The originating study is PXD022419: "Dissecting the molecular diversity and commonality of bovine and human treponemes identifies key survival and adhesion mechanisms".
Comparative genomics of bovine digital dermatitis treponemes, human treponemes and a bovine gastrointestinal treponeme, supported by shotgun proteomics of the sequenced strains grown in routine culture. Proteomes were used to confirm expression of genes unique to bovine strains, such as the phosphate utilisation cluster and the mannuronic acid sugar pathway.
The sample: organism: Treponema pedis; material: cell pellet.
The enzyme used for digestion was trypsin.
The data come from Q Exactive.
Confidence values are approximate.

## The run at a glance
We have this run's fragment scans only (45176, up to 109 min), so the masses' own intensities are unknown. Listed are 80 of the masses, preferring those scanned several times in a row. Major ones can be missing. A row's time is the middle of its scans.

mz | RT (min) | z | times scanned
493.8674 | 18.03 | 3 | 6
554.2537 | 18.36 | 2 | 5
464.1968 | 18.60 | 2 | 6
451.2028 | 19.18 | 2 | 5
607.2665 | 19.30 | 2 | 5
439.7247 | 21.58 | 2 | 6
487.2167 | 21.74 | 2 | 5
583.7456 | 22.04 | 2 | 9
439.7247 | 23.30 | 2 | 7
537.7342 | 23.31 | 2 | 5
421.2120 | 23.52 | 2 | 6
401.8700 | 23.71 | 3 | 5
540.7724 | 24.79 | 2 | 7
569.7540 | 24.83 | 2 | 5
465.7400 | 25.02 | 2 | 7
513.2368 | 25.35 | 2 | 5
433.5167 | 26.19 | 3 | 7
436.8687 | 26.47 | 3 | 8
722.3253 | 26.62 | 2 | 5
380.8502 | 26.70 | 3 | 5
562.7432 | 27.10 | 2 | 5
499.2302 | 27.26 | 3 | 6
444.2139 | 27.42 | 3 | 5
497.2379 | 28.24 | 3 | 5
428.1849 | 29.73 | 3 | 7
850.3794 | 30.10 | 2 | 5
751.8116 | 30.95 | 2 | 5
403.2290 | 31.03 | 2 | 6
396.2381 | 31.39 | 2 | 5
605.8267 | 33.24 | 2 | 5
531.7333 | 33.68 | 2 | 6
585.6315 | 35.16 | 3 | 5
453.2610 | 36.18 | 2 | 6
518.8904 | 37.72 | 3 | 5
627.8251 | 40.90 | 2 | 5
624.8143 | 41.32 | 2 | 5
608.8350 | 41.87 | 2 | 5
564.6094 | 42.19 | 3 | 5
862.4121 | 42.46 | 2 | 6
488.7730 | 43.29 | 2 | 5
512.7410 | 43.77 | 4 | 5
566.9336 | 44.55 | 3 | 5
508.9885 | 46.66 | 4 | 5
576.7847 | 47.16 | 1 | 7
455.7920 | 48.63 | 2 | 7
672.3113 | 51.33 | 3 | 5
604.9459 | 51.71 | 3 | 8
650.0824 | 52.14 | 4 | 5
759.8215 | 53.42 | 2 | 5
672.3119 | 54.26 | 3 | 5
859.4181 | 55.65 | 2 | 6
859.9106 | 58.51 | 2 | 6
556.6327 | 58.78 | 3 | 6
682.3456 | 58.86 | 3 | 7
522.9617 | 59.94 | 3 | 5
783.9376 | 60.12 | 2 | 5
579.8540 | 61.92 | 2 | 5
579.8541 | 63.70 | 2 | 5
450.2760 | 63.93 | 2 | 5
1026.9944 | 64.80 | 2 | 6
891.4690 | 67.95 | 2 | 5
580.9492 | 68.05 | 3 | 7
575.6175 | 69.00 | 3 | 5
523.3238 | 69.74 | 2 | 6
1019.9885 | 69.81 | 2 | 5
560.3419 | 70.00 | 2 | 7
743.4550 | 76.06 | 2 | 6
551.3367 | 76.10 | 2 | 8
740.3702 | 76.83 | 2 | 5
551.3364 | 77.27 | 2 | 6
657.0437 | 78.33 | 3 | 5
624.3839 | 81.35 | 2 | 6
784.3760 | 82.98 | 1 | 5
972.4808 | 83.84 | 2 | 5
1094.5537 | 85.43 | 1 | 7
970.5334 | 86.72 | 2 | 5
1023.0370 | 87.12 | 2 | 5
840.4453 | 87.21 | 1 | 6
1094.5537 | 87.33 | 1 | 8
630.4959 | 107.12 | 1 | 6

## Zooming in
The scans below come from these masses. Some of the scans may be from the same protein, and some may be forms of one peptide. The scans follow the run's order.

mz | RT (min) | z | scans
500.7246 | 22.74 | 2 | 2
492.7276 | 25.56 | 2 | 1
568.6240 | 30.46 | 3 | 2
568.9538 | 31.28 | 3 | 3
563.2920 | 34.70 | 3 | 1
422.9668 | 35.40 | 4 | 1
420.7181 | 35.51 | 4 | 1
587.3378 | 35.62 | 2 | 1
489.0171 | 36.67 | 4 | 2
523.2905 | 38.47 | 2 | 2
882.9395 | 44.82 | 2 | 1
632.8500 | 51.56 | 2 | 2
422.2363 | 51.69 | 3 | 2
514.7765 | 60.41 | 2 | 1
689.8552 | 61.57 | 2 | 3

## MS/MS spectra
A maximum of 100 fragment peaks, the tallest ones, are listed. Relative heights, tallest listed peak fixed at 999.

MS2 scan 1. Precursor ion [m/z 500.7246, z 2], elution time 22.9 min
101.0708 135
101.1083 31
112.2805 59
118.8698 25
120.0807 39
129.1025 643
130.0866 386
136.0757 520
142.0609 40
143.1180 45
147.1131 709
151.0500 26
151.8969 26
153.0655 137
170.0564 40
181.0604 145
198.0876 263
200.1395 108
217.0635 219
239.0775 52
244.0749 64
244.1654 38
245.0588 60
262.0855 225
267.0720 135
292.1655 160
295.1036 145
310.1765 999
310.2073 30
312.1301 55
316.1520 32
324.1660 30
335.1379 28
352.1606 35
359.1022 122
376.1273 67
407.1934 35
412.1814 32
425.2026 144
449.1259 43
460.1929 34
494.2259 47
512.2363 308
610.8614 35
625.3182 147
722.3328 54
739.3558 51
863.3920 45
Peptide call: M(ox)NNLSDYK
Certainty: high, 99%
Protein: Electron transfer flavoprotein subunit alpha (TPE_1253, S5ZZM0, Treponema pedis)
Assignments: y2 (310.1765), y1 (147.1131), y1-H2O (129.1025), imm(Y) (136.0757), y1-NH3 (130.0866), y4 (512.2363), b2-CH4SO (198.0876), b2 (262.0855), y2-H2O (292.1655), y5 (625.3182), y3 (425.2026), b3-NH3 (359.1022), b3 (376.1273), b2-H2O (244.0749), b2-NH3 (245.0588), b3-CH4SO (312.1301), y6-NH3 (722.3328), y6 (739.3558), y4-H2O (494.2259), y3-H2O (407.1934), int. LSD (316.1520), imm(K) (101.1083)

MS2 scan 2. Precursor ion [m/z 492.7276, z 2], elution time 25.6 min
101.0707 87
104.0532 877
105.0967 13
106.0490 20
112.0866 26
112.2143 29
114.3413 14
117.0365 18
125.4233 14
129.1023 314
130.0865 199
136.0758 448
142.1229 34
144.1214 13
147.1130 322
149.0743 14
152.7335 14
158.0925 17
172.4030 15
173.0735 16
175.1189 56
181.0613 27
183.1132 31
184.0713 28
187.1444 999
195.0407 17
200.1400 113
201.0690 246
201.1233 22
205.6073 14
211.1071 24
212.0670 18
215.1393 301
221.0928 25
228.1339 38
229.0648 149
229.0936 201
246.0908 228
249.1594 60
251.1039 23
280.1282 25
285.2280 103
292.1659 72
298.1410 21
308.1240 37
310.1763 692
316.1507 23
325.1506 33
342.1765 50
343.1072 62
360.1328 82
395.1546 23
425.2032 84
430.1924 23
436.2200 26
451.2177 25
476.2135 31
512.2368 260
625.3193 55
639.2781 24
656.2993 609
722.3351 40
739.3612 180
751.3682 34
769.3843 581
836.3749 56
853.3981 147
Compared with scan 1, the neutral mass is about 15.99 Da lighter. Shared peaks include that scan's y1, y2, y3, y4, y5 and y6. Moved by the same mass: scan 1's b2 to 246.0908, b3 to 360.1328.
Peptide call: MNNLSDYK
Certainty: high, 99%
Protein: Electron transfer flavoprotein subunit alpha (TPE_1253, S5ZZM0, Treponema pedis)
Assignments: imm(M) (104.0532), y2 (310.1763), imm(Y) (136.0758), y1 (147.1130), y1-H2O (129.1023), y4 (512.2368), b2 (246.0908), int. NN (229.0936), y1-NH3 (130.0865), y6 (739.3612), b2-NH3 (229.0648), y7 (853.3981), int. NL-CO (200.1400), y3 (425.2032), b3 (360.1328), y2-H2O (292.1659), b3-NH3 (343.1072), y7-NH3 (836.3749), y5 (625.3193), int. NNL (342.1765), y6-NH3 (722.3351), int. NL (228.1339), int. LS-H2O (183.1132), int. NLSD (430.1924), int. LSD (316.1507), int. LS (201.1233), int. LSD-H2O (298.1410)

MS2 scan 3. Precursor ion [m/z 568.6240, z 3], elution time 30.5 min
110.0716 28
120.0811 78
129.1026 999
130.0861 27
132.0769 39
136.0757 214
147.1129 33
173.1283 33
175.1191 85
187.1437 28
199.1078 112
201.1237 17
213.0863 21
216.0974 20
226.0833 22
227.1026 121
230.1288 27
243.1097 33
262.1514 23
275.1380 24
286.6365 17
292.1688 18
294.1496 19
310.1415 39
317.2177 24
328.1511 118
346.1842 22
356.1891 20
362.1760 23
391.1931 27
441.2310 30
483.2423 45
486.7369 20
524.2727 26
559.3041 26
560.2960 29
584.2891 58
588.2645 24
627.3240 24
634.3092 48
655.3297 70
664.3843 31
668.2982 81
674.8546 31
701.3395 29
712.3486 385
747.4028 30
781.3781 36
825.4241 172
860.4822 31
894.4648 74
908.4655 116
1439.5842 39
Peptide call: YKPETLM(ox)IGATHNGR
Certainty: high, 98%
Protein: Electron transfer flavoprotein subunit alpha (TPE_1253, S5ZZM0, Treponema pedis)
Assignments: y7 (712.3486), imm(Y) (136.0757), y8 (825.4241), int. PET (328.1511), y9-CH4SO (908.4655), y1 (175.1191), y6 (655.3297), y5 (584.2891), y4 (483.2423), int. PET-H2O (310.1415), int. PETL (441.2310), imm(H) (110.0716), b2-NH3 (275.1380), int. TLM(ox) (362.1760), y3 (346.1842), y9^2 (486.7369), b2 (292.1688)

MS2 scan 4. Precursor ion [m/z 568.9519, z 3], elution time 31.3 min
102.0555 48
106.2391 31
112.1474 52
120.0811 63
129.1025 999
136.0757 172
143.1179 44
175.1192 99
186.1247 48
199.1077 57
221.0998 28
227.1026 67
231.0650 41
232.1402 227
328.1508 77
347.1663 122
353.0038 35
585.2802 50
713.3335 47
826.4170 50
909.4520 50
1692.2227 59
Compared with scan 3, this peptide measures about 0.98 Da heavier. The peaks in common include scan 3's y1. Shifted by that mass: that scan's y3 to 347.1663, y5 to 585.2802, y7 to 713.3335, y8 to 826.4170.
Peptide call: YKPETLM(ox)IGATHN(deam)GR
Certainty: fairly high, 90%
Protein: Electron transfer flavoprotein subunit alpha (TPE_1253, S5ZZM0, Treponema pedis)
Assignments: y2 (232.1402), imm(Y) (136.0757), y3 (347.1663), y1 (175.1192), int. PET (328.1508), y9-CH4SO (909.4520), y8 (826.4170), y5 (585.2802), imm(E) (102.0555), y7 (713.3335)

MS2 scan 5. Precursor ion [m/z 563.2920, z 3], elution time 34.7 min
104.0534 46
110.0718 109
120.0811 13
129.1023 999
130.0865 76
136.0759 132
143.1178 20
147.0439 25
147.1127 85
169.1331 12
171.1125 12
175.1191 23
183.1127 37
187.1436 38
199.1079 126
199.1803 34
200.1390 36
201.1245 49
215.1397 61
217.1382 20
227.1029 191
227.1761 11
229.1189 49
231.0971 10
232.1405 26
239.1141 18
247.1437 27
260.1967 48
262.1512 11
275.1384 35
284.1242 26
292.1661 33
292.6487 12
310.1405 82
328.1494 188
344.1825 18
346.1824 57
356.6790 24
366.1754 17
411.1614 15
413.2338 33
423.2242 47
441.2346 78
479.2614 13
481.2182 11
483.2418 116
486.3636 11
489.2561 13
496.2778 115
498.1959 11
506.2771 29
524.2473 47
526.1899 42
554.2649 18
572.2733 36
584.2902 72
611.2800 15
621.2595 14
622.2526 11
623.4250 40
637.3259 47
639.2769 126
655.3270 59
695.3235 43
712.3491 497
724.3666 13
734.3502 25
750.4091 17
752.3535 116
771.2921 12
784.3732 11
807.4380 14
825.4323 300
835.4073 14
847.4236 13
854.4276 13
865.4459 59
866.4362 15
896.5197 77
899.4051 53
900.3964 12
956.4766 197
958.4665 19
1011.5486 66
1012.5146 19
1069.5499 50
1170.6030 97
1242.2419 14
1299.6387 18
Relative to scan 3, the neutral mass is about 16.00 Da lighter. The peaks in common include scan 3's b2, y1, y3, y4, y5, y6, y7 and y8.
Peptide call: YKPETLMIGATHNGR
Certainty: high, 99%
Protein: Electron transfer flavoprotein subunit alpha (TPE_1253, S5ZZM0, Treponema pedis)
Assignments: y7 (712.3491), y8 (825.4323), y9 (956.4766), int. PET (328.1494), imm(Y) (136.0759), y4 (483.2418), imm(H) (110.0718), y11 (1170.6030), int. PET-H2O (310.1405), int. PETL (441.2346), y5 (584.2902), y6 (655.3270), y3 (346.1824), y10 (1069.5499), imm(M) (104.0534), y7-NH3 (695.3235), int. PETLM (572.2733), b2-NH3 (275.1384), b2 (292.1661), y2 (232.1405), y7^2 (356.6790), y1 (175.1191), int. ETL (344.1825), y12 (1299.6387), y5^2 (292.6487)
Further peaks fit a co-eluting peptide: IDGTDHLILK (2+), giving y1 (147.1127), b2 (229.1189), y2 (260.1967), y4 (486.3636), y5 (623.4250), b6 (639.2769), b7 (752.3535), b8 (865.4459), y8 (896.5197), y9 (1011.5486)

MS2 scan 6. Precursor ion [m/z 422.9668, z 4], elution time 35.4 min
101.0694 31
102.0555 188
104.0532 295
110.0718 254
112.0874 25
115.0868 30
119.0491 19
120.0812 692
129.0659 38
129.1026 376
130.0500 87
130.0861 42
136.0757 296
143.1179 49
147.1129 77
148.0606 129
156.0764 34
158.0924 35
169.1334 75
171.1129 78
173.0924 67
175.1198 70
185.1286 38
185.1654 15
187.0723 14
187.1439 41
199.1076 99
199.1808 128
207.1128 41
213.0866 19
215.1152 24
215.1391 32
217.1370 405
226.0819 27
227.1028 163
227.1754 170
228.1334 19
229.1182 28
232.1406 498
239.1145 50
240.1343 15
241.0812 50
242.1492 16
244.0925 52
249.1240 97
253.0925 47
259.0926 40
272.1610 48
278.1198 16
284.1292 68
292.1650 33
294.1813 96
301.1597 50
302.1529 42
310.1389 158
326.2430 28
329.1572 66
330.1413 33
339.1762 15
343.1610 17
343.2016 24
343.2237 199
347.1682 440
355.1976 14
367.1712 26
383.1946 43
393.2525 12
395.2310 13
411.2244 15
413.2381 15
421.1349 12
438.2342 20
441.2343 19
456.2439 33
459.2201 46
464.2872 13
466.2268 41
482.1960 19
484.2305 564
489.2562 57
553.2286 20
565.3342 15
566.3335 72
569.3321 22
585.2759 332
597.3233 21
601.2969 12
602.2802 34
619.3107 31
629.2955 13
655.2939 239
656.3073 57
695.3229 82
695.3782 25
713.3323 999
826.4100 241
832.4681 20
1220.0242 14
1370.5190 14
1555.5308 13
Compared with scan 5, the neutral mass is about 0.98 Da heavier. Shared peaks include scan 5's b2, y1 and y2. Moved by the same mass: that scan's y3 to 347.1682, y4 to 484.2305, y5 to 585.2759, y6 to 656.3073, y7 to 713.3323.
Peptide call: YKPETLMIGATHN(deam)GR
Certainty: high, 99%
Protein: Electron transfer flavoprotein subunit alpha (TPE_1253, S5ZZM0, Treponema pedis)
Assignments: y7 (713.3323), y4 (484.2305), y2 (232.1406), y3 (347.1682), y5 (585.2759), imm(Y) (136.0757), imm(M) (104.0532), imm(H) (110.0718), y8 (826.4100), imm(E) (102.0555), int. PE (227.1028), int. PE-CO (199.1076), y7-H2O (695.3229), int. IG (171.1129), y1 (175.1198), int. AT (173.0924), y3-H2O (329.1572), y6 (656.3073), int. TH (239.1145), int. IG-CO (143.1179), int. HN(deam) (253.0925), int. MIG (302.1529), int. TL-CO (187.1439), int. GA (129.0659), y1-NH3 (158.0924), b5-NH3 (602.2802), int. KPET (456.2439), y3-NH3 (330.1413), b2 (292.1650), int. TL (215.1391), b5 (619.3107), int. GATH (367.1712), imm(R-NH3) (112.0874), y2-NH3 (215.1152), int. PETL (441.2343), int. IGA (242.1492), int. KPE (355.1976), b5-H2O (601.2969)

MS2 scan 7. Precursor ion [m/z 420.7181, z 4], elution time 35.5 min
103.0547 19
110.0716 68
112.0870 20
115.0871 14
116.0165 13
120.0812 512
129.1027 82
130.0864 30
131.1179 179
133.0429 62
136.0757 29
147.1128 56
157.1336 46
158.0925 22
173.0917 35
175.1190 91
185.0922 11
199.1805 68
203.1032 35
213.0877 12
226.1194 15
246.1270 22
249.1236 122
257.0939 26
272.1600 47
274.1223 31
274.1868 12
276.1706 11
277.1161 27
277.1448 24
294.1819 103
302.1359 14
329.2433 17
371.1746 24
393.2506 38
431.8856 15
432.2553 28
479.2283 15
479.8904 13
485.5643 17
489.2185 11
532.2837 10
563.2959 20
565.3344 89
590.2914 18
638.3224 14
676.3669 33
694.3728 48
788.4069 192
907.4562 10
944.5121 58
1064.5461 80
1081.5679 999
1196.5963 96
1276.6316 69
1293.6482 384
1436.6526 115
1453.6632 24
Peptide call: ILC(cam)PDHRPQMGTVR
Certainty: high, 99%
Protein: Electron transfer flavoprotein subunit alpha (TPE_1253, S5ZZM0, Treponema pedis)
Assignments: y9 (1081.5679), y11 (1293.6482), y7 (788.4069), y12-NH3 (1436.6526), y10 (1196.5963), y1 (175.1190), y9-NH3 (1064.5461), y11-NH3 (1276.6316), imm(H) (110.0716), a2 (199.1805), imm(C(cam)) (133.0429), y8 (944.5121), int. LC(cam) (274.1223), y4 (432.2553), int. LC(cam)P (371.1746), y12 (1453.6632), int. LC(cam)-CO (246.1270), y1-NH3 (158.0925), y5 (563.2959), imm(R-NH3) (112.0870), y10-NH3^2 (590.2914), int. PQ (226.1194), y11^3 (431.8856), y11-H2O^2 (638.3224), y2 (274.1868), int. PD (213.0877), int. PD-CO (185.0922), y9-H2O^2 (532.2837)

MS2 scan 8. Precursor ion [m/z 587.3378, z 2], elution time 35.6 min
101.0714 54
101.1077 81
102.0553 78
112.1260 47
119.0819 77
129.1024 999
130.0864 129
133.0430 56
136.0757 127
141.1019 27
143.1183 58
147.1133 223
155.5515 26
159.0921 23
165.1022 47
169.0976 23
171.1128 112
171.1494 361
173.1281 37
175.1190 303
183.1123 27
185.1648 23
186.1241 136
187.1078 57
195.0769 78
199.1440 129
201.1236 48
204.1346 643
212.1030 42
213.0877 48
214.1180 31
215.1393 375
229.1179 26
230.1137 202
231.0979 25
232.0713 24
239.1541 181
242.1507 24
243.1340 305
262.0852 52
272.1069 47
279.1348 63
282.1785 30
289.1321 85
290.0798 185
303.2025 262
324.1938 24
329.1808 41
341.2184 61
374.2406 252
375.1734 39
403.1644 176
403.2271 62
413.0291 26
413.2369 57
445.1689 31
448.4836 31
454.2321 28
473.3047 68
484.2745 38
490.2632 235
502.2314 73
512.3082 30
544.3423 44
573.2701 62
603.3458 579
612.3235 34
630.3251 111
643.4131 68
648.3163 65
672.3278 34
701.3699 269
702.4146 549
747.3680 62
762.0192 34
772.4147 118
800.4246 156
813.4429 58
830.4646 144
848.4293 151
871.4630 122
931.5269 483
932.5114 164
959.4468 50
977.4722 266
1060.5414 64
Peptide call: KC(cam)ELVAVAVGK
Certainty: high, 99%
Protein: Electron transfer flavoprotein subunit alpha (TPE_1253, S5ZZM0, Treponema pedis)
Assignments: y1-H2O (129.1024), y2 (204.1346), b6 (701.3699), y3 (303.2025), y4 (374.2406), y1 (147.1133), int. C(cam)EL (403.1644), b7 (800.4246), y2-H2O (186.1241), y1-NH3 (130.0864), b8 (871.4630), b5 (630.3251), b2 (289.1321), a1 (101.1077), imm(E) (102.0553), int. C(cam)ELV (502.2314), y7 (643.4131), y5 (473.3047), int. VAVA (341.2184), int. ELVA (413.2369), y2-NH3 (187.1078), imm(C(cam)) (133.0430), b2-NH3 (272.1069), y6 (544.3423), b5-H2O (612.3235), int. AVA (242.1507)

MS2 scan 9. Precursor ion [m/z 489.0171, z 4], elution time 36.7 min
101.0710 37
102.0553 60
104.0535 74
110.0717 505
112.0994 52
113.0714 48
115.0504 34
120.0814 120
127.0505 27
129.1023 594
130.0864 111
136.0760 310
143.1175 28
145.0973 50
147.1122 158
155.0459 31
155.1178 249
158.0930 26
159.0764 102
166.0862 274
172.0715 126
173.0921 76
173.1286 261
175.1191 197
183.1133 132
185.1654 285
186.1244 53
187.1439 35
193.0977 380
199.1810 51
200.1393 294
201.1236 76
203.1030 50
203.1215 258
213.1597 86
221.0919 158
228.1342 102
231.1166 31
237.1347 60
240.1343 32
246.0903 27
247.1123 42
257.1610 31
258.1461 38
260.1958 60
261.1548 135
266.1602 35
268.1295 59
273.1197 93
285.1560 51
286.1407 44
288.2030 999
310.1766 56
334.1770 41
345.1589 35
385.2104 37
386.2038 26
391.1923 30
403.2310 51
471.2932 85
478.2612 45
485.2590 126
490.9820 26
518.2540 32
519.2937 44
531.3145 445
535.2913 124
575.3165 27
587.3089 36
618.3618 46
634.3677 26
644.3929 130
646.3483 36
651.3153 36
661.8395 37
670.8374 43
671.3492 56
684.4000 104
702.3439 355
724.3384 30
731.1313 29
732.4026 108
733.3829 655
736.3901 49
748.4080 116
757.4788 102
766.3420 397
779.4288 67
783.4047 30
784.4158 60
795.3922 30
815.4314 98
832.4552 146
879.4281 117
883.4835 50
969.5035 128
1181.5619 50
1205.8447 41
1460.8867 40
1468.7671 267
Peptide call: TGNIVKEEIHVSKDDIR
Certainty: high, 99%
Protein: Electron transfer flavoprotein subunit alpha (TPE_1253, S5ZZM0, Treponema pedis)
Assignments: y2 (288.2030), y6 (733.3829), imm(H) (110.0717), y12 (1468.7671), y1 (175.1191), y7 (832.4552), y8 (969.5035), y8^2 (485.2590), b2 (159.0764), y7-NH3 (815.4314), b3 (273.1197), imm(E) (102.0553), y13^2 (784.4158), y3 (403.2310), int. GNI (285.1560), y11^2 (670.8374), y11-H2O^2 (661.8395), y5 (646.3483), y4 (518.2540), b4 (386.2038), y1-NH3 (158.0930)

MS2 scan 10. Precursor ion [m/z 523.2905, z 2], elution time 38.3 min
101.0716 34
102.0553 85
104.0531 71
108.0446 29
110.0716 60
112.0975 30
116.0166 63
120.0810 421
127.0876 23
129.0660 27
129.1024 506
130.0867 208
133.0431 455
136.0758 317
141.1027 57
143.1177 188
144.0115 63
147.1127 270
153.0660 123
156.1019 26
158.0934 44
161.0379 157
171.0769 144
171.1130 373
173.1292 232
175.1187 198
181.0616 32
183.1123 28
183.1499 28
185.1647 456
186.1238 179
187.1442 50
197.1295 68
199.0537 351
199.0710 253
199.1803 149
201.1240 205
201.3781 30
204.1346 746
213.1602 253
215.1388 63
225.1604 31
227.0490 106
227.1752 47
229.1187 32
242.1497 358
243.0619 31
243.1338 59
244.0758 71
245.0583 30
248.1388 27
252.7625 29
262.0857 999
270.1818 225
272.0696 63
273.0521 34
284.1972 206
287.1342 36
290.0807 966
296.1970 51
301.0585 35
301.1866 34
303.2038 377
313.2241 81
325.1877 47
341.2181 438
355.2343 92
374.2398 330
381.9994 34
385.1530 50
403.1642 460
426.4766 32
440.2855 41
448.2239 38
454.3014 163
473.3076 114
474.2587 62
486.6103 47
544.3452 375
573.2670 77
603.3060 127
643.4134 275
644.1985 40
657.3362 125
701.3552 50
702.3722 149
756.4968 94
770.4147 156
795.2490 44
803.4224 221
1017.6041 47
Against scan 8, the neutral mass is about 128.09 Da lighter. Recurring here: scan 8's y1, y2, y3, y4, y5, y6 and y7. Shifted by that mass: that scan's b6 to 573.2670 (b5 here).
Peptide call: C(cam)ELVAVAVGK
Certainty: high, 99%
Protein: Electron transfer flavoprotein subunit alpha (TPE_1253, S5ZZM0, Treponema pedis)
Assignments: a2 (262.0857), b2 (290.0807), y2 (204.1346), y1-H2O (129.1024), b3 (403.1642), a1 (133.0431), int. VAVA (341.2181), y3 (303.2038), y6 (544.3452), int. AVA (242.1497), y4 (374.2398), y7 (643.4134), y1 (147.1127), int. VAV (270.1818), y1-NH3 (130.0867), int. LVA (284.1972), y2-H2O (186.1238), y5 (473.3076), y8 (756.4968), imm(E) (102.0553), b5 (573.2670), b2-H2O (272.0696), b3-H2O (385.1530)

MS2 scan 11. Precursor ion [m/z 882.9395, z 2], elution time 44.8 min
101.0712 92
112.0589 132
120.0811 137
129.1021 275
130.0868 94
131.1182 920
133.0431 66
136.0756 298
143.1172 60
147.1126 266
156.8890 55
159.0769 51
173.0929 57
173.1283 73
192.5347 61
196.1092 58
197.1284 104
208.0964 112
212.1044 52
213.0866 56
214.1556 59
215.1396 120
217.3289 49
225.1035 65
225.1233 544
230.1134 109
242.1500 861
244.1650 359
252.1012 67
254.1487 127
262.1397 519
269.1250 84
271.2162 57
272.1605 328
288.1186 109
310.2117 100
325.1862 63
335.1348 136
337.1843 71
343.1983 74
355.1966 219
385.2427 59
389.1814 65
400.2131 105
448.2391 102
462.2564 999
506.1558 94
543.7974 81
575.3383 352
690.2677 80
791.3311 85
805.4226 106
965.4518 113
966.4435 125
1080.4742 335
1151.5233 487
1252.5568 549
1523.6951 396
Peptide call: LQTGLTADC(cam)TEISIDK
Certainty: high, 99%
Protein: Electron transfer flavoprotein subunit alpha (TPE_1253, S5ZZM0, Treponema pedis)
Assignments: y4 (462.2564), b2 (242.1500), y11 (1252.5568), b2-NH3 (225.1233), y2 (262.1397), y10 (1151.5233), y5 (575.3383), y9 (1080.4742), int. TGL (272.1605), y1-H2O (129.1021), y1 (147.1126), int. TGL-H2O (254.1487), int. LT (215.1396), y8 (965.4518), int. TAD (288.1186), int. QT (230.1134), y7 (805.4226), b4 (400.2131), int. LT-H2O (197.1284), y1-NH3 (130.0868), int. DC(cam)TE (506.1558), imm(Q) (101.0712), b3 (343.1983), imm(C(cam)) (133.0431), b3-H2O (325.1862), a2 (214.1556), int. TA (173.0929), int. QT-H2O (212.1044), int. TG (159.0769)

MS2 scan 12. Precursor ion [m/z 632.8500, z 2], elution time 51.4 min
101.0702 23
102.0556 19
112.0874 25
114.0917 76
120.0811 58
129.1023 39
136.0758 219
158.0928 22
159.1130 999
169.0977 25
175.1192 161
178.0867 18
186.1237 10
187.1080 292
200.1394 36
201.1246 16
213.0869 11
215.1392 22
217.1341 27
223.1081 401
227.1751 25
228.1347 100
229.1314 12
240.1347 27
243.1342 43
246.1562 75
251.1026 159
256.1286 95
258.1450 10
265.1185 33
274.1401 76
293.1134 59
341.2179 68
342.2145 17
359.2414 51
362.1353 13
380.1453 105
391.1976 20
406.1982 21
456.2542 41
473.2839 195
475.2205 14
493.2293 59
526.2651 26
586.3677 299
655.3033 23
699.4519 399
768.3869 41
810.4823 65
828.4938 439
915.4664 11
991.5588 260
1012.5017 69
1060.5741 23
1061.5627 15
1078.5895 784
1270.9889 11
Peptide call: SVSYELLNIAR
Certainty: high, 99%
Protein: Electron transfer flavoprotein subunit alpha (TPE_1253, S5ZZM0, Treponema pedis)
Assignments: a2 (159.1130), y9 (1078.5895), y7 (828.4938), int. SY-CO (223.1081), y6 (699.4519), y5 (586.3677), b2 (187.1080), y8 (991.5588), imm(Y) (136.0758), y4 (473.2839), y1 (175.1192), int. SY (251.1026), int. SYE (380.1453), int. LN (228.1347), b3-H2O (256.1286), b3 (274.1401), y2 (246.1562), int. LLN (341.2179), y7-H2O (810.4823), int. SYEL (493.2293), int. YE (293.1134), y3 (359.2414), int. EL (243.1342), y4-NH3 (456.2542), int. LN-CO (200.1394), int. YE-CO (265.1185), imm(R-NH3) (112.0874), b2-H2O (169.0977), int. LL (227.1751), y9-H2O (1060.5741), int. EL-CO (215.1392), y1-NH3 (158.0928), int. YEL (406.1982), imm(E) (102.0556), y3-NH3 (342.2145), y9-NH3 (1061.5627), int. SYE-H2O (362.1353), y2-NH3 (229.1314)

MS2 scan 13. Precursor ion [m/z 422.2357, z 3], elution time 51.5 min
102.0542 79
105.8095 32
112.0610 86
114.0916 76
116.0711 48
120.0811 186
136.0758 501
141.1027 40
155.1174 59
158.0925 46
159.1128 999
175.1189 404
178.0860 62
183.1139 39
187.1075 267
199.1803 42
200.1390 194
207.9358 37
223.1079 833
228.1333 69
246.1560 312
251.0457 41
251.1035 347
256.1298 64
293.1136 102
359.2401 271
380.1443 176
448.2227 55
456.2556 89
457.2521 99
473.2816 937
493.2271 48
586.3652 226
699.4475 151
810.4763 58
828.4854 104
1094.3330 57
Same neutral mass as scan 12, in a different charge state and at about the same time. Shared peaks include scan 12's b2, y1, y2, y3, y4, y5, y6 and y7.
Peptide call: SVSYELLNIAR
Certainty: high, 99%
Protein: Electron transfer flavoprotein subunit alpha (TPE_1253, S5ZZM0, Treponema pedis)
Assignments: a2 (159.1128), y4 (473.2816), int. SY-CO (223.1079), imm(Y) (136.0758), y1 (175.1189), int. SY (251.1035), y2 (246.1560), y3 (359.2401), b2 (187.1075), y5 (586.3652), int. LN-CO (200.1390), int. SYE (380.1443), y6 (699.4475), y7 (828.4854), int. YE (293.1136), y4-NH3 (456.2556), imm(E) (102.0542), int. LN (228.1333), b3-H2O (256.1298), y7-H2O (810.4763), int. SYEL (493.2271), y1-NH3 (158.0925)

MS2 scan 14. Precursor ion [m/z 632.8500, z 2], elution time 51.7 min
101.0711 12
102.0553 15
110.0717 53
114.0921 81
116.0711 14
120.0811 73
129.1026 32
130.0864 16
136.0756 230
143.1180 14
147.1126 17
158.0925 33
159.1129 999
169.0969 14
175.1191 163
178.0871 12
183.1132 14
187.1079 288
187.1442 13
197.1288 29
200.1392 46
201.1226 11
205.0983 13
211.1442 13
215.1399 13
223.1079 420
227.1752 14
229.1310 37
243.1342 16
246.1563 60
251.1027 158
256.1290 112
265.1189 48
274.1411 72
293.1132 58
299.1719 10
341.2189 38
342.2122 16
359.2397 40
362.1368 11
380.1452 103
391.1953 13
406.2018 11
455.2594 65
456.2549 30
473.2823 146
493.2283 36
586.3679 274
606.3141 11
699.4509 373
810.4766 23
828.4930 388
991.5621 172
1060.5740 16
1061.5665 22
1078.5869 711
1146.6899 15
The same precursor as scan 12 and at about the same time. Shared peaks include that scan's y2, y3, y4, y5, y6, y7, y8 and y9.
Peptide call: SVSYELLNIAR
Certainty: high, 99%
Protein: Electron transfer flavoprotein subunit alpha (TPE_1253, S5ZZM0, Treponema pedis)
Assignments: a2 (159.1129), y9 (1078.5869), int. SY-CO (223.1079), y7 (828.4930), y6 (699.4509), b2 (187.1079), y5 (586.3679), imm(Y) (136.0756), y8 (991.5621), y1 (175.1191), int. SY (251.1027), y4 (473.2823), b3-H2O (256.1290), int. SYE (380.1452), b3 (274.1411), y2 (246.1563), int. YE (293.1132), int. YE-CO (265.1189), y3 (359.2397), int. LLN (341.2189), y2-NH3 (229.1310), int. SYEL (493.2283), y1-NH3 (158.0925), y4-NH3 (456.2549), y7-H2O (810.4766), y9-NH3 (1061.5665), int. EL (243.1342), y9-H2O (1060.5740), y3-NH3 (342.2122), imm(E) (102.0553), b2-H2O (169.0969), int. LL (227.1752), int. EL-CO (215.1399), int. SYE-H2O (362.1368), int. NIA (299.1719)

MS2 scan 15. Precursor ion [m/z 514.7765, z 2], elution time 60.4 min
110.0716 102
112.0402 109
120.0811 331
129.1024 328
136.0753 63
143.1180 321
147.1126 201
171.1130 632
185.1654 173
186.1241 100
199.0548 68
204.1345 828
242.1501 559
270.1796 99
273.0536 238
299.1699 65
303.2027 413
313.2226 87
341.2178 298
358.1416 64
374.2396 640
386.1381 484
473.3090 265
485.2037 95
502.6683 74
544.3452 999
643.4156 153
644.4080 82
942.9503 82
Compared with scan 10, this peptide measures about 17.03 Da lighter. The peaks in common include scan 10's y1, y2, y3, y4, y5, y6 and y7. Shifted by that mass: scan 10's b2 to 273.0536, b3 to 386.1381.
Peptide call: C(pyrocam)ELVAVAVGK
Certainty: medium, 75%
Protein: Electron transfer flavoprotein subunit alpha (TPE_1253, S5ZZM0, Treponema pedis), if the peptide is right
Assignments: y6 (544.3452), y2 (204.1345), y4 (374.2396), int. VA (171.1130), int. AVA (242.1501), b3 (386.1381), y3 (303.2027), y1-H2O (129.1024), int. VA-CO (143.1180), int. VAVA (341.2178), y5 (473.3090), b2 (273.0536), y1 (147.1126), y7 (643.4156), y2-H2O (186.1241), int. VAV (270.1796), b4 (485.2037), a3 (358.1416)

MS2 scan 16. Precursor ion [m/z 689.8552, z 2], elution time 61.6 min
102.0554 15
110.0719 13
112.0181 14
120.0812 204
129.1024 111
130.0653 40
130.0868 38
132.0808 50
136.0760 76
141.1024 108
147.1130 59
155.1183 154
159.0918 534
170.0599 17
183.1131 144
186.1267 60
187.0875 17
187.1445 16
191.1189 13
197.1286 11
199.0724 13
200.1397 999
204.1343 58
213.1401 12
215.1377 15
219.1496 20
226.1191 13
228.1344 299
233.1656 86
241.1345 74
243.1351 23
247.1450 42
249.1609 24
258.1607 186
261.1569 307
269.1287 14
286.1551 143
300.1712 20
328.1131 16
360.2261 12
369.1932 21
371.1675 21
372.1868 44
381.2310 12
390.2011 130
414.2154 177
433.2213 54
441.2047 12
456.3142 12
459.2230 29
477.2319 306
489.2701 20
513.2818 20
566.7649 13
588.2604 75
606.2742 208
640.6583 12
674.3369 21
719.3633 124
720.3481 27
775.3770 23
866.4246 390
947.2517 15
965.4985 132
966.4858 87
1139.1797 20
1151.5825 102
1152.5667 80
Peptide call: NIWVFIESEGGK
Certainty: high, 99%
Protein: Electron transfer flavoprotein subunit alpha (TPE_1253, S5ZZM0, Treponema pedis)
Assignments: a2 (200.1397), imm(W) (159.0918), y8 (866.4246), y3 (261.1569), y5 (477.2319), b2 (228.1344), y6 (606.2742), imm(F) (120.0812), int. WV-CO (258.1607), b3 (414.2154), int. WV (286.1551), y9 (965.4985), y4 (390.2011), y7 (719.3633), y1-H2O (129.1024), y10 (1151.5825), y6-H2O (588.2604), y1 (147.1130), y2 (204.1343), int. WVF (433.2213), y4-H2O (372.1868), int. VF (247.1450), y1-NH3 (130.0868), y5-H2O (459.2230), int. IE (243.1351), int. VFIE (489.2701), int. IW (300.1712), int. VF-CO (219.1496), b4 (513.2818), int. IE-CO (215.1377), imm(E) (102.0554)

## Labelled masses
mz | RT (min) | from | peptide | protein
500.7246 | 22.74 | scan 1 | M(ox)NNLSDYK | Electron transfer flavoprotein subunit alpha (S5ZZM0)
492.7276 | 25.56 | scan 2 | MNNLSDYK | Electron transfer flavoprotein subunit alpha (S5ZZM0)
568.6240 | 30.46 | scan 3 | YKPETLM(ox)IGATHNGR | Electron transfer flavoprotein subunit alpha (S5ZZM0)
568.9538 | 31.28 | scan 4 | YKPETLM(ox)IGATHN(deam)GR | Electron transfer flavoprotein subunit alpha (S5ZZM0)
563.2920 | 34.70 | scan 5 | YKPETLMIGATHNGR | Electron transfer flavoprotein subunit alpha (S5ZZM0)
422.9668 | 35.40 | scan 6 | YKPETLMIGATHN(deam)GR | Electron transfer flavoprotein subunit alpha (S5ZZM0)
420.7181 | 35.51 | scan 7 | ILC(cam)PDHRPQMGTVR | Electron transfer flavoprotein subunit alpha (S5ZZM0)
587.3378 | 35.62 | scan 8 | KC(cam)ELVAVAVGK | Electron transfer flavoprotein subunit alpha (S5ZZM0)
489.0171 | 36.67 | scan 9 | TGNIVKEEIHVSKDDIR | Electron transfer flavoprotein subunit alpha (S5ZZM0)
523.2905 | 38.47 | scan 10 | C(cam)ELVAVAVGK | Electron transfer flavoprotein subunit alpha (S5ZZM0)
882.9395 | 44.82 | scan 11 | LQTGLTADC(cam)TEISIDK | Electron transfer flavoprotein subunit alpha (S5ZZM0)
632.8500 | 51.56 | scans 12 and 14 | SVSYELLNIAR | Electron transfer flavoprotein subunit alpha (S5ZZM0)
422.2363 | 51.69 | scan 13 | SVSYELLNIAR | Electron transfer flavoprotein subunit alpha (S5ZZM0)
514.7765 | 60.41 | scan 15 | C(pyrocam)ELVAVAVGK (uncertain) | Electron transfer flavoprotein subunit alpha (S5ZZM0), if the peptide is right
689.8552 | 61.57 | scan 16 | NIWVFIESEGGK | Electron transfer flavoprotein subunit alpha (S5ZZM0)

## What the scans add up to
- Scans 1, 2, 3, 4, 5, 6, 7, 8, 9, 10, 11, 12, 13, 14 and 16: 9 peptides of Electron transfer flavoprotein subunit alpha (TPE_1253, S5ZZM0, Treponema pedis). These scans cover residues 1-20, 23-33, 40-50, 94-108, 118-133, 153-166 and 180-196 of its 336 residues. Scan 15 may belong here too.